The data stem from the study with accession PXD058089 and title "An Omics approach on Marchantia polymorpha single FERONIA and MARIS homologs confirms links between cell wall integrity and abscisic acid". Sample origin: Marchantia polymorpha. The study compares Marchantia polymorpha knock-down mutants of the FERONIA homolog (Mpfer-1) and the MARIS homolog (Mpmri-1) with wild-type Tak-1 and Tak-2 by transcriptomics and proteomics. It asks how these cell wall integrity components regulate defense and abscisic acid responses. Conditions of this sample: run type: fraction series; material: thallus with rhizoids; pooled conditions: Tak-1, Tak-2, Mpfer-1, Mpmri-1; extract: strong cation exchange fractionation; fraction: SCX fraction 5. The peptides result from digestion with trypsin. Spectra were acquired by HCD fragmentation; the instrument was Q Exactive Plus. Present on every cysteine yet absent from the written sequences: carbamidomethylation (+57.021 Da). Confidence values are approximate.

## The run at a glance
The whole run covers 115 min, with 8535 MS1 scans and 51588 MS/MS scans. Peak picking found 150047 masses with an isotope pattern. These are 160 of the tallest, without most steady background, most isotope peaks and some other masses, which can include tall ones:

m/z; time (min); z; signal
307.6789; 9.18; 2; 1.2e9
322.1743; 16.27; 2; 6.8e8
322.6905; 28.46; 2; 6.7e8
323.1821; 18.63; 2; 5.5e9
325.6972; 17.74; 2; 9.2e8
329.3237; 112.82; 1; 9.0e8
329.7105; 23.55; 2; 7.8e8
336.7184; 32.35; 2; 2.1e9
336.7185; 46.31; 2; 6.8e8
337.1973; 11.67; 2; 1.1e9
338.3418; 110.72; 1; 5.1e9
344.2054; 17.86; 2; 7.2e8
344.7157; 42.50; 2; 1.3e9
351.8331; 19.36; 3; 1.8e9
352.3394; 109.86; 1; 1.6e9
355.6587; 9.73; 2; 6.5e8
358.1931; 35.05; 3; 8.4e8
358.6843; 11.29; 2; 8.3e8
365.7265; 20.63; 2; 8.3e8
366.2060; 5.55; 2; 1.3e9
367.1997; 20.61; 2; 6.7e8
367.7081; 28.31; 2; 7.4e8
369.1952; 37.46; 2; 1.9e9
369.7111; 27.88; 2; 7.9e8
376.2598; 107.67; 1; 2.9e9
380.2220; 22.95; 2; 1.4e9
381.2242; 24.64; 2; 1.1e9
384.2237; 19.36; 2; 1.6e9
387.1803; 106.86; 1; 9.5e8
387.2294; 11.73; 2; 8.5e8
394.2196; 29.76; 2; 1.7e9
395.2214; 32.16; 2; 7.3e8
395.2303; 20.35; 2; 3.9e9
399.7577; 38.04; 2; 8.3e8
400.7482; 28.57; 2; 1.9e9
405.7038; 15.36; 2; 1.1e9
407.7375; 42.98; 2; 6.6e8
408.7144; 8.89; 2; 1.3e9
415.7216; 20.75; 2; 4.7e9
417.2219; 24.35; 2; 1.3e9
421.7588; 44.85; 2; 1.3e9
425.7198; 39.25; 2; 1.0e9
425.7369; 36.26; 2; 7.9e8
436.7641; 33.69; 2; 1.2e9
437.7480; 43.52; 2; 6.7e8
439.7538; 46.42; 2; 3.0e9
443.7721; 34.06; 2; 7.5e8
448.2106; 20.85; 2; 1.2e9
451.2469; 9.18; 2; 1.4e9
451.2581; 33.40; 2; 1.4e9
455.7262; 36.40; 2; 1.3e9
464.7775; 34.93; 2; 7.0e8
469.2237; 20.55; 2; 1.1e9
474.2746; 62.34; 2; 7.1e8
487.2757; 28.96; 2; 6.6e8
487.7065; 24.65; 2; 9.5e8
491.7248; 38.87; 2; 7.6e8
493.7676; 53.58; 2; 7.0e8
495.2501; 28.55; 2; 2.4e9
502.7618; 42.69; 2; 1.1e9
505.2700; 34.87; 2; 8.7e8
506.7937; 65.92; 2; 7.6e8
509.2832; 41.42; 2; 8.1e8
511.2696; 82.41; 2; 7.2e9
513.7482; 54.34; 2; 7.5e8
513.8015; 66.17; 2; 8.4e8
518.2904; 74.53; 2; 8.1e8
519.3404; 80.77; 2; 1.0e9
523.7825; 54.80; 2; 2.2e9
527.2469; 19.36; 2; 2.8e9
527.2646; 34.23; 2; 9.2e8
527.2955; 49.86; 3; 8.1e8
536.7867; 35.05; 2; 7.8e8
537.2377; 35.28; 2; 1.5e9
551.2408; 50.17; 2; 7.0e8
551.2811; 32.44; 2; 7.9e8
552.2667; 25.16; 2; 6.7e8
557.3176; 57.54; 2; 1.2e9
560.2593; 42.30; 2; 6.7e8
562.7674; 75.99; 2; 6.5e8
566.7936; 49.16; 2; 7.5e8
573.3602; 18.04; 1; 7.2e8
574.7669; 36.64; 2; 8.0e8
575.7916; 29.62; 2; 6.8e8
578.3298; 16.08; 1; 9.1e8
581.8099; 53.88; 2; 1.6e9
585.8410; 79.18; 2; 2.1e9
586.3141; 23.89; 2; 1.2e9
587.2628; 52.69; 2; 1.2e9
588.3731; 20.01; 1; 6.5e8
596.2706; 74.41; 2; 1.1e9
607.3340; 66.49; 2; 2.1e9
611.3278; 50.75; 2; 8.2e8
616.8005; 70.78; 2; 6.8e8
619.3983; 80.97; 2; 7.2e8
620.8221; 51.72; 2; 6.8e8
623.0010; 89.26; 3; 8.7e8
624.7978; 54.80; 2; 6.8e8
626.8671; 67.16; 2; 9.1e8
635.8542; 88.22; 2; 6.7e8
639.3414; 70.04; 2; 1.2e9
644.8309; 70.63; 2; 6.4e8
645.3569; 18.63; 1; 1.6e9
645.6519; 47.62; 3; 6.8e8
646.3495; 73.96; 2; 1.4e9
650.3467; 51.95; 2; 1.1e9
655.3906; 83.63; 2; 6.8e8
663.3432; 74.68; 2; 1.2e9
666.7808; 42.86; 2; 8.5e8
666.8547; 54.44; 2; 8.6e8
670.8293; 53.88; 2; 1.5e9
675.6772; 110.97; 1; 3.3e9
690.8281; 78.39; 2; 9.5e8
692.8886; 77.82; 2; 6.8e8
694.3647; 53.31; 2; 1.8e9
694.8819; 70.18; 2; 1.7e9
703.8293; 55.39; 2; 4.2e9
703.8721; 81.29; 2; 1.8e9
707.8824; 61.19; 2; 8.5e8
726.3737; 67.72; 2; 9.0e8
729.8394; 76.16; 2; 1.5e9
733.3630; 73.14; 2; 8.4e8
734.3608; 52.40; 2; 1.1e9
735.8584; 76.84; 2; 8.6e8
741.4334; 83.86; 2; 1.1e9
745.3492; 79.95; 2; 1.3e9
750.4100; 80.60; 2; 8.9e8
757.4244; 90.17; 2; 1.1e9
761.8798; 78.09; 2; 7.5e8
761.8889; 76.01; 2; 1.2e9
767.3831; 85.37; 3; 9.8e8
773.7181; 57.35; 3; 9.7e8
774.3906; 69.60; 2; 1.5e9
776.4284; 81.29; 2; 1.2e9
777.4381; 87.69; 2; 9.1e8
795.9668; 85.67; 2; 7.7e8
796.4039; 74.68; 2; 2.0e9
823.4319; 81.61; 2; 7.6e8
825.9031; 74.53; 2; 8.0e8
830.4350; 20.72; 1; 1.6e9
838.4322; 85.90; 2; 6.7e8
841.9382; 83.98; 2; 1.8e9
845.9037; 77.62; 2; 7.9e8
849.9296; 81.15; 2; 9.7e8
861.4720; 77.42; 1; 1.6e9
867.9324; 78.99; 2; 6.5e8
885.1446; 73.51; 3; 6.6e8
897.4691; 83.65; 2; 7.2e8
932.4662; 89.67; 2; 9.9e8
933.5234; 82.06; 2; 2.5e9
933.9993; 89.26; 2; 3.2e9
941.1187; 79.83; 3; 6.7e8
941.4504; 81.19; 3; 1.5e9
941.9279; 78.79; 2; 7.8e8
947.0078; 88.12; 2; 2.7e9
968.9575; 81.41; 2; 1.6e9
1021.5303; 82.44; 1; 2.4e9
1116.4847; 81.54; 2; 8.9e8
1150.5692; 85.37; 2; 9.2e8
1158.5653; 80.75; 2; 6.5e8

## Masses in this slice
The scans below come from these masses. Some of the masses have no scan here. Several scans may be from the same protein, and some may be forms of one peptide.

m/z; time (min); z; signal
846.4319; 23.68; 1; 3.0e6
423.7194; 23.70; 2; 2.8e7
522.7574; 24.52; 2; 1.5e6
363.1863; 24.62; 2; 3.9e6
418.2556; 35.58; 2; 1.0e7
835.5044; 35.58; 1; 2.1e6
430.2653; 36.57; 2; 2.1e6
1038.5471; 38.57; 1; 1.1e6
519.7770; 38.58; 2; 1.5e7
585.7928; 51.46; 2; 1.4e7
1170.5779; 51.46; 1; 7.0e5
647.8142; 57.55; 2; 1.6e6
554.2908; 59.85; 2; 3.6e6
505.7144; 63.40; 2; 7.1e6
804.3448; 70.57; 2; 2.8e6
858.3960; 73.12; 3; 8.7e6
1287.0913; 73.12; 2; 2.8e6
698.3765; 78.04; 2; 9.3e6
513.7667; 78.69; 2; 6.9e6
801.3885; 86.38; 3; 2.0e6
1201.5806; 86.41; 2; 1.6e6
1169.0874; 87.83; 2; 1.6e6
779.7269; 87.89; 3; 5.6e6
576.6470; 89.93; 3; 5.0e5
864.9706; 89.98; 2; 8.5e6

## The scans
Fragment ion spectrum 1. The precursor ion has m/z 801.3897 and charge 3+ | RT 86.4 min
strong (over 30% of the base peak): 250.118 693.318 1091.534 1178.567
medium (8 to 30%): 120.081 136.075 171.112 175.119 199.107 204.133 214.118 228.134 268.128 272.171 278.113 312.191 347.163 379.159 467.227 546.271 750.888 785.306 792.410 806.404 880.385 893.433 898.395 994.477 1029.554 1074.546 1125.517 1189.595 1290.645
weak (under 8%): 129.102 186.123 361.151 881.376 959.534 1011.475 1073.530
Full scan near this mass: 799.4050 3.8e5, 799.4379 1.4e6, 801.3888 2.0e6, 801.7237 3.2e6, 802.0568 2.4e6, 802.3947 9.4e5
ID: NYTYQDIINVSPTSLPEYER
Probability correct: 0.99
From: Acireductone dioxygenase (AXG93_3457s1090, A0A176W134)
Fragment assignments: imm. Y at 136.075, int. PT-CO at 171.112, y(1) at 175.119, int. NV-CO at 186.123, int. PT at 199.107, int. NV at 214.118, int. IN at 228.134, a(2) at 250.118, b(2) at 278.113, y(5)++ at 347.163, b(3)-H2O at 361.151, b(3) at 379.159, y(3) at 467.227, y(9)++ at 546.271, y(5) at 693.318, b(6) at 785.306, y(6) at 806.404, b(7)-H2O at 880.385, y(7) at 893.433, b(7) at 898.395, y(8) at 994.477, b(8) at 1011.475, y(9)-H2O at 1073.530, y(9) at 1091.534, b(9) at 1125.517, y(10) at 1178.567

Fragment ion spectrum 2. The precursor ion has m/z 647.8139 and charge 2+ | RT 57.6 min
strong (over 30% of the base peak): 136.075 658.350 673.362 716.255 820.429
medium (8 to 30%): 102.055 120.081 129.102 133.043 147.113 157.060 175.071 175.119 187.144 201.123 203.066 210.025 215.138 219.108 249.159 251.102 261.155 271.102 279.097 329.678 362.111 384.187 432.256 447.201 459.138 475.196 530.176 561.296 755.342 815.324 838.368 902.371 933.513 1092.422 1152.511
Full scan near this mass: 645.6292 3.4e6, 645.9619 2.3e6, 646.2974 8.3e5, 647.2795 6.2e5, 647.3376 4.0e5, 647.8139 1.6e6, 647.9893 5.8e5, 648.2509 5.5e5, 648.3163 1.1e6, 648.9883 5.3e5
ID: SGGCLFPVNSTR
Probability correct: 0.90
From: GST N-terminal domain-containing protein (Mp_6g01520, A0AAF6BMF4)
Fragment assignments: imm. F at 120.081, imm. C(cam) at 133.043, y(1) at 175.119, b(4) at 362.111, a(5) at 447.201, b(5) at 475.196, y(6) at 673.362, y(7) at 820.429, y(8) at 933.513

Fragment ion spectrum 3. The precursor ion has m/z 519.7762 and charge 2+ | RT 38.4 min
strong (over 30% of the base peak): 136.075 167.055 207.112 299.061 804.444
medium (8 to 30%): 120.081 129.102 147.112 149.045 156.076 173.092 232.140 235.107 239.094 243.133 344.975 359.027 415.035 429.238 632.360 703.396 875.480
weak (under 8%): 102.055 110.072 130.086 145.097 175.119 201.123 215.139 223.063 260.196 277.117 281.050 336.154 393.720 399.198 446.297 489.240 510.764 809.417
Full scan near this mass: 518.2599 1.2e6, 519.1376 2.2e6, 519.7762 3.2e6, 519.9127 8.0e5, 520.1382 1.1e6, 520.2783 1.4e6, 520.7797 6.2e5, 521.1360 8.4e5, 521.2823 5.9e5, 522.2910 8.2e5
ID: YATAGESVLK
Probability correct: 0.99
From: amidophosphoribosyltransferase (AXG93_4182s1270, A0A176VE71)
Fragment assignments: imm. E at 102.055, y(1)-H2O at 129.102, y(1)-NH3 at 130.086, imm. Y at 136.075, int. AT-CO at 145.097, y(1) at 147.112, int. AT at 173.092, a(2) at 207.112, b(2) at 235.107, y(2) at 260.196, b(3) at 336.154, y(8)-H2O++ at 393.720, y(9)-H2O++ at 429.238, y(4) at 446.297, y(6) at 632.360, y(7) at 703.396, y(8) at 804.444, y(9) at 875.480

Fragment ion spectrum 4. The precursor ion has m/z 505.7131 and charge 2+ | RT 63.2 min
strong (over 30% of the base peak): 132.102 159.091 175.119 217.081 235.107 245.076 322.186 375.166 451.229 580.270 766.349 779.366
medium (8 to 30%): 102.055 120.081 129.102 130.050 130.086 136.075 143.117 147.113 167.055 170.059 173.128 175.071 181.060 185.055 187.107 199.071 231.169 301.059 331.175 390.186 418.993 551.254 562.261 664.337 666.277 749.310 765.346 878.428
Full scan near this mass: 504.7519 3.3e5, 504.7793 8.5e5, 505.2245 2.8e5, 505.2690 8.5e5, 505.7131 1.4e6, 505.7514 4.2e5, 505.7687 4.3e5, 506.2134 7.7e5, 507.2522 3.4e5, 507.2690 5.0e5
ID: DEWEEFR
Probability correct: 0.99
From: GST N-terminal domain-containing protein (Mp_6g01520, A0AAF6BMF4)
Fragment assignments: imm. E at 102.055, imm. F at 120.081, imm. W at 159.091, y(1) at 175.119, a(2) at 217.081, b(2) at 245.076, y(2) at 322.186, y(5)-NH3++ at 375.166, y(3) at 451.229, y(4)-H2O at 562.261, y(4) at 580.270, y(5) at 766.349

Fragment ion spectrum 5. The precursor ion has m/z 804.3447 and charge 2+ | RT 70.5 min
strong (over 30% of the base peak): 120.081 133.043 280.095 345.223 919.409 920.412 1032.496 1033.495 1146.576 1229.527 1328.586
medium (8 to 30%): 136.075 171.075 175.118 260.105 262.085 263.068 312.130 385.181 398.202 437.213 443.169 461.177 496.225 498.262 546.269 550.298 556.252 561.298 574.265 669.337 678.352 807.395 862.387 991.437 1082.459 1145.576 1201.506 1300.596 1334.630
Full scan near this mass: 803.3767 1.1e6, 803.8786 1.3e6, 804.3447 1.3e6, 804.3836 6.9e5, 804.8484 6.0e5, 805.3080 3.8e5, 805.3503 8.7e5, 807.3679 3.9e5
ID: LHDALQEDCFVCT
Probability correct: 0.99
From: GST N-terminal domain-containing protein (Mp_6g01520, A0AAF6BMF4)
Fragment assignments: imm. F at 120.081, imm. C(cam) at 133.043, y(2)-H2O at 262.085, y(2) at 280.095, b(4) at 437.213, b(5) at 550.298, b(6) at 678.352, b(7) at 807.395, b(9) at 1082.459, b(10) at 1229.527, a(11) at 1300.596, b(11) at 1328.586

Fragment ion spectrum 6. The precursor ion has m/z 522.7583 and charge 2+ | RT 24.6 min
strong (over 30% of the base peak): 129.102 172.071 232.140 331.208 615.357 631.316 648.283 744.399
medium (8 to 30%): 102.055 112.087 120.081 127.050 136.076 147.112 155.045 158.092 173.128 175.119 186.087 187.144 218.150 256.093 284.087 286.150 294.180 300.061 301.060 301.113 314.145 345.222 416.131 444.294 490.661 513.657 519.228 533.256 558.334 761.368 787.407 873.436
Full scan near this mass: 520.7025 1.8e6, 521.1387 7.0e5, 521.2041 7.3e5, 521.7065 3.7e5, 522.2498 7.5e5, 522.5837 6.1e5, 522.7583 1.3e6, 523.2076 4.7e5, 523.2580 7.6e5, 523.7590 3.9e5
ID: GNEEGNIVGR
Probability correct: 0.99
From: Thioredoxin domain-containing protein (AXG93_3036s1240, A0A176W7G2)
Fragment assignments: imm. E at 102.055, imm. R-NH3 at 112.087, b(2)-NH3 at 155.045, y(1)-NH3 at 158.092, b(2) at 172.071, y(1) at 175.119, y(2) at 232.140, b(3)-NH3 at 284.087, b(3) at 301.113, y(3) at 331.208, y(4) at 444.294, y(5) at 558.334, y(6) at 615.357, y(7) at 744.399, y(8) at 873.436

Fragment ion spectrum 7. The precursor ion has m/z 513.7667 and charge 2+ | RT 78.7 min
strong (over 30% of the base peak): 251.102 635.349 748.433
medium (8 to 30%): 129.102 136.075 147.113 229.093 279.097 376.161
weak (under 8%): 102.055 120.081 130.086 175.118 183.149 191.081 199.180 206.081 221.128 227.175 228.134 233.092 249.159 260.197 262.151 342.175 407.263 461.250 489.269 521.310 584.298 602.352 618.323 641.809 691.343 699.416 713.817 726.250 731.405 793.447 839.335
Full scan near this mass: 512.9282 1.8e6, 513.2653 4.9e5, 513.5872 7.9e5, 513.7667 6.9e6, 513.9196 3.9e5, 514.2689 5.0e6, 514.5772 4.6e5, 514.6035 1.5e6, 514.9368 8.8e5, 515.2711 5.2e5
ID: DYINNFLK
Probability correct: 0.99
From: Acireductone dioxygenase (AXG93_3457s1090, A0A176W134)
Fragment assignments: imm. F at 120.081, y(1)-H2O at 129.102, y(1)-NH3 at 130.086, imm. Y at 136.075, y(1) at 147.113, int. IN at 228.134, int. NN at 229.093, a(2) at 251.102, y(2) at 260.197, b(2) at 279.097, int. INN at 342.175, int. NNF at 376.161, y(3) at 407.263, y(4) at 521.310, y(5)-NH3 at 618.323, y(5) at 635.349, y(6)-NH3 at 731.405, y(6) at 748.433

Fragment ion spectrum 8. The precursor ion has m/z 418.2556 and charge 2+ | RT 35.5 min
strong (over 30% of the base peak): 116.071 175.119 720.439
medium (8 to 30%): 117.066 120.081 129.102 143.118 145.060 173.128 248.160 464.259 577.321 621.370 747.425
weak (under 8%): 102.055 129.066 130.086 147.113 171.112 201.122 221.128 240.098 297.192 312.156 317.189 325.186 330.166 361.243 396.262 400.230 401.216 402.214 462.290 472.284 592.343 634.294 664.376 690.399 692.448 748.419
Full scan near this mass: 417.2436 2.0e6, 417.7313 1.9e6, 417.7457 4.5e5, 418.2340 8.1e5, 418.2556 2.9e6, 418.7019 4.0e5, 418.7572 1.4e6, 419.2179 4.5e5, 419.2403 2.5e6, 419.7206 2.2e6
ID: KPVAPAGVP
Probability correct: 0.90
From: amidophosphoribosyltransferase (AXG93_4182s1270, A0A176VE71)
Fragment assignments: y(1) at 116.071, y(4)-H2O at 325.186, b(4) at 396.262, b(7) at 621.370, a(8) at 692.448, b(8) at 720.439

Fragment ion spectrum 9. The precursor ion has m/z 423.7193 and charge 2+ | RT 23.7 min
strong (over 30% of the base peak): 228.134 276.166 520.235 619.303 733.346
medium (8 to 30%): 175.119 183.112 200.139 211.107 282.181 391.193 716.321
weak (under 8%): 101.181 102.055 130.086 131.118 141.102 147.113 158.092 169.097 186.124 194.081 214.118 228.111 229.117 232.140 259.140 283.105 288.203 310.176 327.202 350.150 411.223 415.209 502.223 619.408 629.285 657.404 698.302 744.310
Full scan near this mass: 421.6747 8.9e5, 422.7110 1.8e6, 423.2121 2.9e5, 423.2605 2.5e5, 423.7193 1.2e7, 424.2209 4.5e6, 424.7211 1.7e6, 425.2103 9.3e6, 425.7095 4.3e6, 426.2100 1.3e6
ID: LNVEDTR
Probability correct: 0.99
From: amidophosphoribosyltransferase (AXG93_4182s1270, A0A176VE71)
Fragment assignments: imm. E at 102.055, y(1)-NH3 at 158.092, y(1) at 175.119, int. NV-CO at 186.124, a(2) at 200.139, b(2)-NH3 at 211.107, int. NV at 214.118, b(2) at 228.134, int. VE at 229.117, y(2)-NH3 at 259.140, y(2) at 276.166, b(3)-NH3 at 310.176, b(3) at 327.202, y(3) at 391.193, precursor-NH3++ at 415.209, y(4)-H2O at 502.223, y(4) at 520.235, y(5) at 619.303, y(6)-NH3 at 716.321, y(6) at 733.346

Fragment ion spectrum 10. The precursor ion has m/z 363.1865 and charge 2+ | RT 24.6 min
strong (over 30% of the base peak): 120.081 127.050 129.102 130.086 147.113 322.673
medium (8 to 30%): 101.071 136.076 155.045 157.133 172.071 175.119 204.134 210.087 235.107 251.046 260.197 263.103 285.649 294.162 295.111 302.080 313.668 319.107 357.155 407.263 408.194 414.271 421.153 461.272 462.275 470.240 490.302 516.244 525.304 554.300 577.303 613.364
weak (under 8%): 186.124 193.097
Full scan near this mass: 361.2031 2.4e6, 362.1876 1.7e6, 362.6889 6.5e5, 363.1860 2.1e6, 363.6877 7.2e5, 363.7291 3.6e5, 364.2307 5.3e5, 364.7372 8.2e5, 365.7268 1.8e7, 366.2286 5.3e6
ID: no reliable match

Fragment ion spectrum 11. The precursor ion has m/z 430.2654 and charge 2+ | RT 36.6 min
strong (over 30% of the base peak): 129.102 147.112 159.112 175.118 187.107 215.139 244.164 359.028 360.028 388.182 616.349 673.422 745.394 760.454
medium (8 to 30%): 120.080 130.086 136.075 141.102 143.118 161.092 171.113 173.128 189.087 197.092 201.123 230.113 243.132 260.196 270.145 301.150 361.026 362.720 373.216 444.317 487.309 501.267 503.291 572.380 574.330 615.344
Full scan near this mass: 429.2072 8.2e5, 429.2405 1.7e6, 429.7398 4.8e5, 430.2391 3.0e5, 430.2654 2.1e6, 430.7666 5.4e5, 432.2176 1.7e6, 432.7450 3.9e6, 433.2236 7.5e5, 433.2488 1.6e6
ID: VSTQAILK
Probability correct: 0.99
From: Uncharacterized protein (AXG93_1712s1590, A0A176VYV2)
Fragment assignments: y(1)-H2O at 129.102, y(1)-NH3 at 130.086, y(1) at 147.112, a(2) at 159.112, b(2) at 187.107, y(2) at 260.196, b(3)-H2O at 270.145, int. TQA at 301.150, int. STQA at 388.182, y(4) at 444.317, y(5) at 572.380, y(6) at 673.422, y(7) at 760.454

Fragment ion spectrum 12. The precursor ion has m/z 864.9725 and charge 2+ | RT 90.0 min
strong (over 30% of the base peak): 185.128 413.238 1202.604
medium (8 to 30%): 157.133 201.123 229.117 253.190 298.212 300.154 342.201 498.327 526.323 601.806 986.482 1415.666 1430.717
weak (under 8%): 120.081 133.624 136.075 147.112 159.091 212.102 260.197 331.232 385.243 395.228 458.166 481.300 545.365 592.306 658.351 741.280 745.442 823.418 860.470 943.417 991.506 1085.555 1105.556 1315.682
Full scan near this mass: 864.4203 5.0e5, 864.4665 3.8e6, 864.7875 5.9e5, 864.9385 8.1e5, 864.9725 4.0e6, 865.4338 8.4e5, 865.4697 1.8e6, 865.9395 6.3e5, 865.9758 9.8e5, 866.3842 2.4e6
ID: ALIDLPNMDAETIALK at M+1
Probability correct: 0.90
From: HslU--HslV peptidase (Mp_6g16250, A0AAF6BSM5)
Fragment assignments: y(1) at 147.112, a(2) at 157.133, b(2) at 185.128, int. ID-CO at 201.123, int. PN at 212.102, int. ID at 229.117, y(2) at 260.197, b(3) at 298.212, y(3) at 331.232, int. LID at 342.201, a(4) at 385.243, b(4)-H2O at 395.228, b(4) at 413.238, int. PNMD at 458.166, a(5) at 498.327, b(5) at 526.323, y(5) at 545.365, y(11)++ at 601.806, y(12)++ at 658.351, y(7) at 745.442, y(8) at 860.470, y(9) at 991.506, y(10) at 1105.556, y(11) at 1202.604, y(12) at 1315.682, y(13) at 1430.717

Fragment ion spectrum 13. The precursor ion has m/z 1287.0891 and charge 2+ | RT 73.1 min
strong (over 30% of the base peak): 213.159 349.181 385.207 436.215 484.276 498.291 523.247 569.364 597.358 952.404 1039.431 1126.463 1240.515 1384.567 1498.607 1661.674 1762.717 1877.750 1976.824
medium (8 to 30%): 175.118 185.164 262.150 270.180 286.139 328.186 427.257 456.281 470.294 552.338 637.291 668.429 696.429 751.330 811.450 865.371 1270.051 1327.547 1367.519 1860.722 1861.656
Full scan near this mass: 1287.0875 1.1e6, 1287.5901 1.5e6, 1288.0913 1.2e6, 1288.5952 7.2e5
ID: VLVDGLVDTYNGSNSSSNNNSSSSR
Probability correct: 0.99
From: amidophosphoribosyltransferase (AXG93_4182s1270, A0A176VE71)
Fragment assignments: y(1) at 175.118, a(2) at 185.164, b(2) at 213.159, y(2) at 262.150, int. GLV at 270.180, int. DGL at 286.139, int. LVD at 328.186, y(3) at 349.181, int. LVDG at 385.207, b(4) at 427.257, y(4) at 436.215, a(5) at 456.281, b(5) at 484.276, y(5) at 523.247, a(6) at 569.364, b(6) at 597.358, y(6) at 637.291, a(7) at 668.429, b(7) at 696.429, y(7) at 751.330, b(8) at 811.450, y(8) at 865.371, y(9) at 952.404, y(10) at 1039.431, y(11) at 1126.463, y(12) at 1240.515, y(13) at 1327.547, y(14)-NH3 at 1367.519, y(14) at 1384.567, y(15) at 1498.607, y(16) at 1661.674, y(17) at 1762.717, y(18)-NH3 at 1860.722, y(18) at 1877.750, y(19) at 1976.824

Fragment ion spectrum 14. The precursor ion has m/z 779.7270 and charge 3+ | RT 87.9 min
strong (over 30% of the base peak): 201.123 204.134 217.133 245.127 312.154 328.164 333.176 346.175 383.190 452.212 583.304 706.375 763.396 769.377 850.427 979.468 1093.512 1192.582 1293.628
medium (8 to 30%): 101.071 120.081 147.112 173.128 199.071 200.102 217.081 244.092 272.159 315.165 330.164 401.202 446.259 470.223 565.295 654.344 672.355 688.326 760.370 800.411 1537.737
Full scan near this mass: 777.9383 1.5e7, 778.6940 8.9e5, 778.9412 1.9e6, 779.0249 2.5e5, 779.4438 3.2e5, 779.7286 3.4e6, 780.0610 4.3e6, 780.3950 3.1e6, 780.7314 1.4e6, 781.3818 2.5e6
ID: ESLASLAQPFTVNESGPYLEGK
Probability correct: 0.99
From: GST N-terminal domain-containing protein (Mp_6g01520, A0AAF6BMF4)
Fragment assignments: imm. Q at 101.071, imm. F at 120.081, y(1) at 147.112, int. SL-CO at 173.128, b(2)-H2O at 199.071, int. AQ at 200.102, int. SL at 201.123, y(2) at 204.134, b(2) at 217.081, int. PF-CO at 217.133, int. NE at 244.092, int. PF at 245.127, int. SLA at 272.159, b(3)-H2O at 312.154, y(3)-H2O at 315.165, int. PFT-H2O at 328.164, b(3) at 330.164, y(3) at 333.176, int. PFT at 346.175, b(4)-H2O at 383.190, b(4) at 401.202, y(4) at 446.259, b(5)-H2O at 470.223, b(6)-H2O at 583.304, b(7)-H2O at 654.344, b(7) at 672.355, int. PFTVNE at 688.326, y(6) at 706.375, y(14)-H2O++ at 760.370, y(7) at 763.396, y(14)++ at 769.377, b(8) at 800.411, y(8) at 850.427, y(9) at 979.468, y(10) at 1093.512, y(11) at 1192.582, y(12) at 1293.628, y(14) at 1537.737

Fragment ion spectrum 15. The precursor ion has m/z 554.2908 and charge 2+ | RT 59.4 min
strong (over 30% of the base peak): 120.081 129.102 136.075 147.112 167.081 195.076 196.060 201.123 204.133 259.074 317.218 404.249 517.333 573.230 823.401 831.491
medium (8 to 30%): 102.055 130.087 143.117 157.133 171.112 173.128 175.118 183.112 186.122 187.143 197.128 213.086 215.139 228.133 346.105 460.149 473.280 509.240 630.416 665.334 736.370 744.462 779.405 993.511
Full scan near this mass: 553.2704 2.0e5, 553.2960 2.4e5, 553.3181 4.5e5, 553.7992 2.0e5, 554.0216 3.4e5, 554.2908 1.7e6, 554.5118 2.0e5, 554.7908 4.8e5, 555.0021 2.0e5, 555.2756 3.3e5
ID: EM[Oxidation]SNLLSLGK
Probability correct: 0.99
From: Pentatricopeptide repeat-containing protein-mitochondrial domain-containing protein (Mp_1g25580, A0AAF6AU79)
Fragment assignments: a(1) at 102.055, y(1)-H2O at 129.102, y(1)-NH3 at 130.087, int. LG-CO at 143.117, y(1) at 147.112, int. LG at 171.112, int. LS-CO at 173.128, int. LS-H2O at 183.112, y(2)-H2O at 186.122, int. LS at 201.123, y(2) at 204.133, b(2)-CH4SO at 213.086, int. NL at 228.133, b(2)-H2O at 259.074, y(3) at 317.218, b(3)-H2O at 346.105, y(4) at 404.249, b(4)-H2O at 460.149, y(5) at 517.333, b(5)-H2O at 573.230, y(6) at 630.416, y(7) at 744.462, y(8) at 831.491

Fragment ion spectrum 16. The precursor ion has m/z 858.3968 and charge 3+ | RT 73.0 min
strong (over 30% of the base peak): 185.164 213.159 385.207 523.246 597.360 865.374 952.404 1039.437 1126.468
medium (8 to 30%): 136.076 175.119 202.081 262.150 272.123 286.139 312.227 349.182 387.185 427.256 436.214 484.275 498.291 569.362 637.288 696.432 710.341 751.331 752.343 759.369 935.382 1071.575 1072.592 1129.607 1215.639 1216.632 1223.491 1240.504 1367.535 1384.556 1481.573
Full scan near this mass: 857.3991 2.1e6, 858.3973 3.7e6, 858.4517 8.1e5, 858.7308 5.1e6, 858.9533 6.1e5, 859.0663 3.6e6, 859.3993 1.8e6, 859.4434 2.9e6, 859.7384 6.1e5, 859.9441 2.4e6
The same neutral mass as scan 13, at another charge and at about the same time. Recurring here: scan 13's y(6), y(7), y(8), y(9), y(10), y(11), y(12) and y(14).
ID: VLVDGLVDTYNGSNSSSNNNSSSSR
Probability correct: 0.99
From: amidophosphoribosyltransferase (AXG93_4182s1270, A0A176VE71)
Fragment assignments: imm. Y at 136.076, y(1) at 175.119, a(2) at 185.164, int. SN at 202.081, b(2) at 213.159, y(2) at 262.150, int. VDG at 272.123, int. DGL at 286.139, b(3) at 312.227, y(3) at 349.182, int. LVDG at 385.207, b(4) at 427.256, y(4) at 436.214, b(5) at 484.275, y(5) at 523.246, a(6) at 569.362, b(6) at 597.360, y(6) at 637.288, b(7) at 696.432, y(7) at 751.331, y(8) at 865.374, y(9)-NH3 at 935.382, y(9) at 952.404, y(10) at 1039.437, y(11) at 1126.468, y(12)-NH3 at 1223.491, y(12) at 1240.504, y(14)-NH3 at 1367.535, y(14) at 1384.556, y(15)-NH3 at 1481.573

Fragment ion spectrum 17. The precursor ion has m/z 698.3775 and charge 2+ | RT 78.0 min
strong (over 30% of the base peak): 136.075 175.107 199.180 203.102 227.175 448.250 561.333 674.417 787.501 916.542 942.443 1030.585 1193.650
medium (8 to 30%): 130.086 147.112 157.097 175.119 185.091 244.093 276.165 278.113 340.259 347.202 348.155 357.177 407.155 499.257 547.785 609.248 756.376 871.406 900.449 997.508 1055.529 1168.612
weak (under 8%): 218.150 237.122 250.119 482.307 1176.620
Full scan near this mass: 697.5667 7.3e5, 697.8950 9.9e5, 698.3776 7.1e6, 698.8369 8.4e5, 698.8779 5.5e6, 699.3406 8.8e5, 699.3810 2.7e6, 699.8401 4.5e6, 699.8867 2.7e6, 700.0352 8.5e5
ID: TTYNELLLTATR
Probability correct: 0.99
From: Pentatricopeptide repeat-containing protein-mitochondrial domain-containing protein (Mp_1g25580, A0AAF6AU79)
Fragment assignments: imm. Y at 136.075, a(2) at 175.107, y(1) at 175.119, b(2)-H2O at 185.091, int. LL-CO at 199.180, b(2) at 203.102, int. LL at 227.175, int. NE at 244.093, int. YN-CO at 250.119, y(2) at 276.165, int. YN at 278.113, int. LLL at 340.259, y(3) at 347.202, b(3)-H2O at 348.155, int. NEL at 357.177, int. YNE at 407.155, y(4) at 448.250, y(5) at 561.333, b(5) at 609.248, y(6) at 674.417, y(7) at 787.501, y(8) at 916.542, y(9) at 1030.585, y(10)-NH3 at 1176.620, y(10) at 1193.650

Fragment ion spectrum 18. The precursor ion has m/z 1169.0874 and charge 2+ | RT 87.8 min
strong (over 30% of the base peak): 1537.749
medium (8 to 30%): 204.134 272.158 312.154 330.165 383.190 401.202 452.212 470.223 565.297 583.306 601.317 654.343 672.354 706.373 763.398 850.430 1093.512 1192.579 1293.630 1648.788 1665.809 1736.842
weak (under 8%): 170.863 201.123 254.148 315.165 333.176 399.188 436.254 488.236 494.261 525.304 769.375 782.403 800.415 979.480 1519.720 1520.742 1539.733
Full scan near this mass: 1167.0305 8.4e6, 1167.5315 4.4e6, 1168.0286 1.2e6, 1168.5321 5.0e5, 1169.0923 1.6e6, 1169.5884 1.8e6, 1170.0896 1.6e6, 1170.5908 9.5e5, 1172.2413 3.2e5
Same neutral mass as scan 14, at another charge and at about the same time. The peaks in common include scan 14's y(7), y(8), y(9), y(10), y(11), y(12), y(14) and y(14)++.
ID: ESLASLAQPFTVNESGPYLEGK
Probability correct: 0.99
From: GST N-terminal domain-containing protein (Mp_6g01520, A0AAF6BMF4)
Fragment assignments: int. SL at 201.123, y(2) at 204.134, int. SLA-H2O at 254.148, int. SLA at 272.158, b(3)-H2O at 312.154, y(3)-H2O at 315.165, b(3) at 330.165, y(3) at 333.176, b(4)-H2O at 383.190, b(4) at 401.202, b(5)-H2O at 470.223, b(5) at 488.236, b(6)-H2O at 583.306, b(6) at 601.317, b(7)-H2O at 654.343, b(7) at 672.354, y(6) at 706.373, y(7) at 763.398, y(14)++ at 769.375, b(8)-H2O at 782.403, b(8) at 800.415, y(8) at 850.430, y(9) at 979.480, y(10) at 1093.512, y(11) at 1192.579, y(12) at 1293.630, y(14) at 1537.749, y(15)-NH3 at 1648.788, y(15) at 1665.809, y(16) at 1736.842

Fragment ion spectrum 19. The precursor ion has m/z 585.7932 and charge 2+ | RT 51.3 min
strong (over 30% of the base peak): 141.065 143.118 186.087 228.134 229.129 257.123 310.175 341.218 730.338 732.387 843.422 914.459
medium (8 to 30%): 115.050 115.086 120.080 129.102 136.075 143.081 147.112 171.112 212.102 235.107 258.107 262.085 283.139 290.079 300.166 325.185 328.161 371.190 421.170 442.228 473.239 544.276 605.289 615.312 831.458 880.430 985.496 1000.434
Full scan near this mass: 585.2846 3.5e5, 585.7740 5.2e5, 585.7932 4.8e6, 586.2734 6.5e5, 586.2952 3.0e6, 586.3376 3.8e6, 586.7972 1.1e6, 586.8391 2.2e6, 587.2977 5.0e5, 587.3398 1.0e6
ID: GGAAALDAAYYK
Probability correct: 0.99
From: Pentatricopeptide repeat-containing protein-mitochondrial domain-containing protein (Mp_1g25580, A0AAF6AU79)
Fragment assignments: b(2) at 115.050, int. AA-CO at 115.086, y(1)-H2O at 129.102, imm. Y at 136.075, int. AA at 143.081, y(1) at 147.112, b(3) at 186.087, a(4) at 229.129, int. AY at 235.107, b(4) at 257.123, int. DAA at 258.107, a(5) at 300.166, y(2) at 310.175, b(5) at 328.161, int. AALD at 371.190, int. DAAY at 421.170, y(3) at 473.239, y(4) at 544.276, y(5) at 615.312, y(6) at 730.338, y(7) at 843.422, y(8) at 914.459, y(9) at 985.496

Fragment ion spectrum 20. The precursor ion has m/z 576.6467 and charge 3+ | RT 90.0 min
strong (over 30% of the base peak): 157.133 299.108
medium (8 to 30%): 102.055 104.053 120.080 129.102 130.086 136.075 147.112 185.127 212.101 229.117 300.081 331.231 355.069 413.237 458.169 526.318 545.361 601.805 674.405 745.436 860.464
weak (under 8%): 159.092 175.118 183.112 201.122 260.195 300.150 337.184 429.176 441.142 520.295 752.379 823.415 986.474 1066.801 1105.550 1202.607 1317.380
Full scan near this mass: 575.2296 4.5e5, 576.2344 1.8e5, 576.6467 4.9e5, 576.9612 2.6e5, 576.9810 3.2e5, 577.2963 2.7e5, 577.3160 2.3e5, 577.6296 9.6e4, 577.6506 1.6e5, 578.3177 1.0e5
ID: ALIDLPNMDAETIALK
Probability correct: 0.99
From: HslU--HslV peptidase (Mp_6g16250, A0AAF6BSM5)
Fragment assignments: imm. E at 102.055, imm. M at 104.053, y(1)-H2O at 129.102, y(1)-NH3 at 130.086, y(1) at 147.112, a(2) at 157.133, b(2) at 185.127, int. ID-CO at 201.122, int. PN at 212.101, int. ID at 229.117, y(2) at 260.195, y(3) at 331.231, b(4) at 413.237, int. PNMD at 458.169, b(5) at 526.318, y(5) at 545.361, y(11)++ at 601.805, y(6) at 674.405, y(7) at 745.436, y(8) at 860.464, y(10) at 1105.550, y(11) at 1202.607

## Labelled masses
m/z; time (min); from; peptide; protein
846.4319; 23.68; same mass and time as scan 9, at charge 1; LNVEDTR; amidophosphoribosyltransferase (A0A176VE71)
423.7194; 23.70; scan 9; LNVEDTR; amidophosphoribosyltransferase (A0A176VE71)
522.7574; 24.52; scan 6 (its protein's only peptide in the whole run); GNEEGNIVGR; Thioredoxin domain-containing protein (A0A176W7G2) (rests on one peptide)
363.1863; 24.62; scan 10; no label; -
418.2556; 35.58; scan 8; KPVAPAGVP; amidophosphoribosyltransferase (A0A176VE71)
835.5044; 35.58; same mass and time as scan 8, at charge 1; KPVAPAGVP; amidophosphoribosyltransferase (A0A176VE71)
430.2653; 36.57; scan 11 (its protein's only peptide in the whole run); VSTQAILK; Uncharacterized protein (A0A176VYV2) (rests on one peptide)
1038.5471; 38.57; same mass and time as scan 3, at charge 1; YATAGESVLK; amidophosphoribosyltransferase (A0A176VE71)
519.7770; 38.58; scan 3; YATAGESVLK; amidophosphoribosyltransferase (A0A176VE71)
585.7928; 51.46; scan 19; GGAAALDAAYYK; Pentatricopeptide repeat-containing protein-mitochondrial domain-containing protein (A0AAF6AU79)
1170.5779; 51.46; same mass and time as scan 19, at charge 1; GGAAALDAAYYK; Pentatricopeptide repeat-containing protein-mitochondrial domain-containing protein (A0AAF6AU79)
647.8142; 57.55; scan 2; SGGCLFPVNSTR; GST N-terminal domain-containing protein (A0AAF6BMF4)
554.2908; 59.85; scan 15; EM[Oxidation]SNLLSLGK; Pentatricopeptide repeat-containing protein-mitochondrial domain-containing protein (A0AAF6AU79)
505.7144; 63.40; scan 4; DEWEEFR; GST N-terminal domain-containing protein (A0AAF6BMF4)
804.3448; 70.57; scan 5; LHDALQEDCFVCT; GST N-terminal domain-containing protein (A0AAF6BMF4)
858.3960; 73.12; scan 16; VLVDGLVDTYNGSNSSSNNNSSSSR; amidophosphoribosyltransferase (A0A176VE71)
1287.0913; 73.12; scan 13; VLVDGLVDTYNGSNSSSNNNSSSSR; amidophosphoribosyltransferase (A0A176VE71)
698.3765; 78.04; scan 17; TTYNELLLTATR; Pentatricopeptide repeat-containing protein-mitochondrial domain-containing protein (A0AAF6AU79)
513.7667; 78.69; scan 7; DYINNFLK; Acireductone dioxygenase (A0A176W134)
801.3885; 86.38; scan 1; NYTYQDIINVSPTSLPEYER; Acireductone dioxygenase (A0A176W134)
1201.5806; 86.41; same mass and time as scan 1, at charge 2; NYTYQDIINVSPTSLPEYER; Acireductone dioxygenase (A0A176W134)
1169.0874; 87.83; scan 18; ESLASLAQPFTVNESGPYLEGK; GST N-terminal domain-containing protein (A0AAF6BMF4)
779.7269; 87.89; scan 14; ESLASLAQPFTVNESGPYLEGK; GST N-terminal domain-containing protein (A0AAF6BMF4)
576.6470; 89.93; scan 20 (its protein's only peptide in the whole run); ALIDLPNMDAETIALK; HslU--HslV peptidase (A0AAF6BSM5) (rests on one peptide)
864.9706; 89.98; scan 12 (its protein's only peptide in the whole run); ALIDLPNMDAETIALK at M+1; HslU--HslV peptidase (A0AAF6BSM5) (rests on one peptide)

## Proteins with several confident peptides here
- Scans 1 and 7: 2 peptides of Acireductone dioxygenase (AXG93_3457s1090, A0A176W134). These scans cover residues 73-92 and 183-190 of its 199 residues.
- Scans 2, 4, 5, 14 and 18: 4 peptides of GST N-terminal domain-containing protein (Mp_6g01520, A0AAF6BMF4). These scans cover residues 102-113, 206-227, 250-256 and 266-278 of its 278 residues.
- Scans 3, 8, 9, 13 and 16: 4 peptides of amidophosphoribosyltransferase (AXG93_4182s1270, A0A176VE71). These scans cover residues 450-459, 776-782 and 838-871 of its 871 residues.
- Scans 15, 17 and 19: 3 peptides of Pentatricopeptide repeat-containing protein-mitochondrial domain-containing protein (Mp_1g25580, A0AAF6AU79). These scans cover residues 150-159, 294-305 and 466-477 of its 644 residues.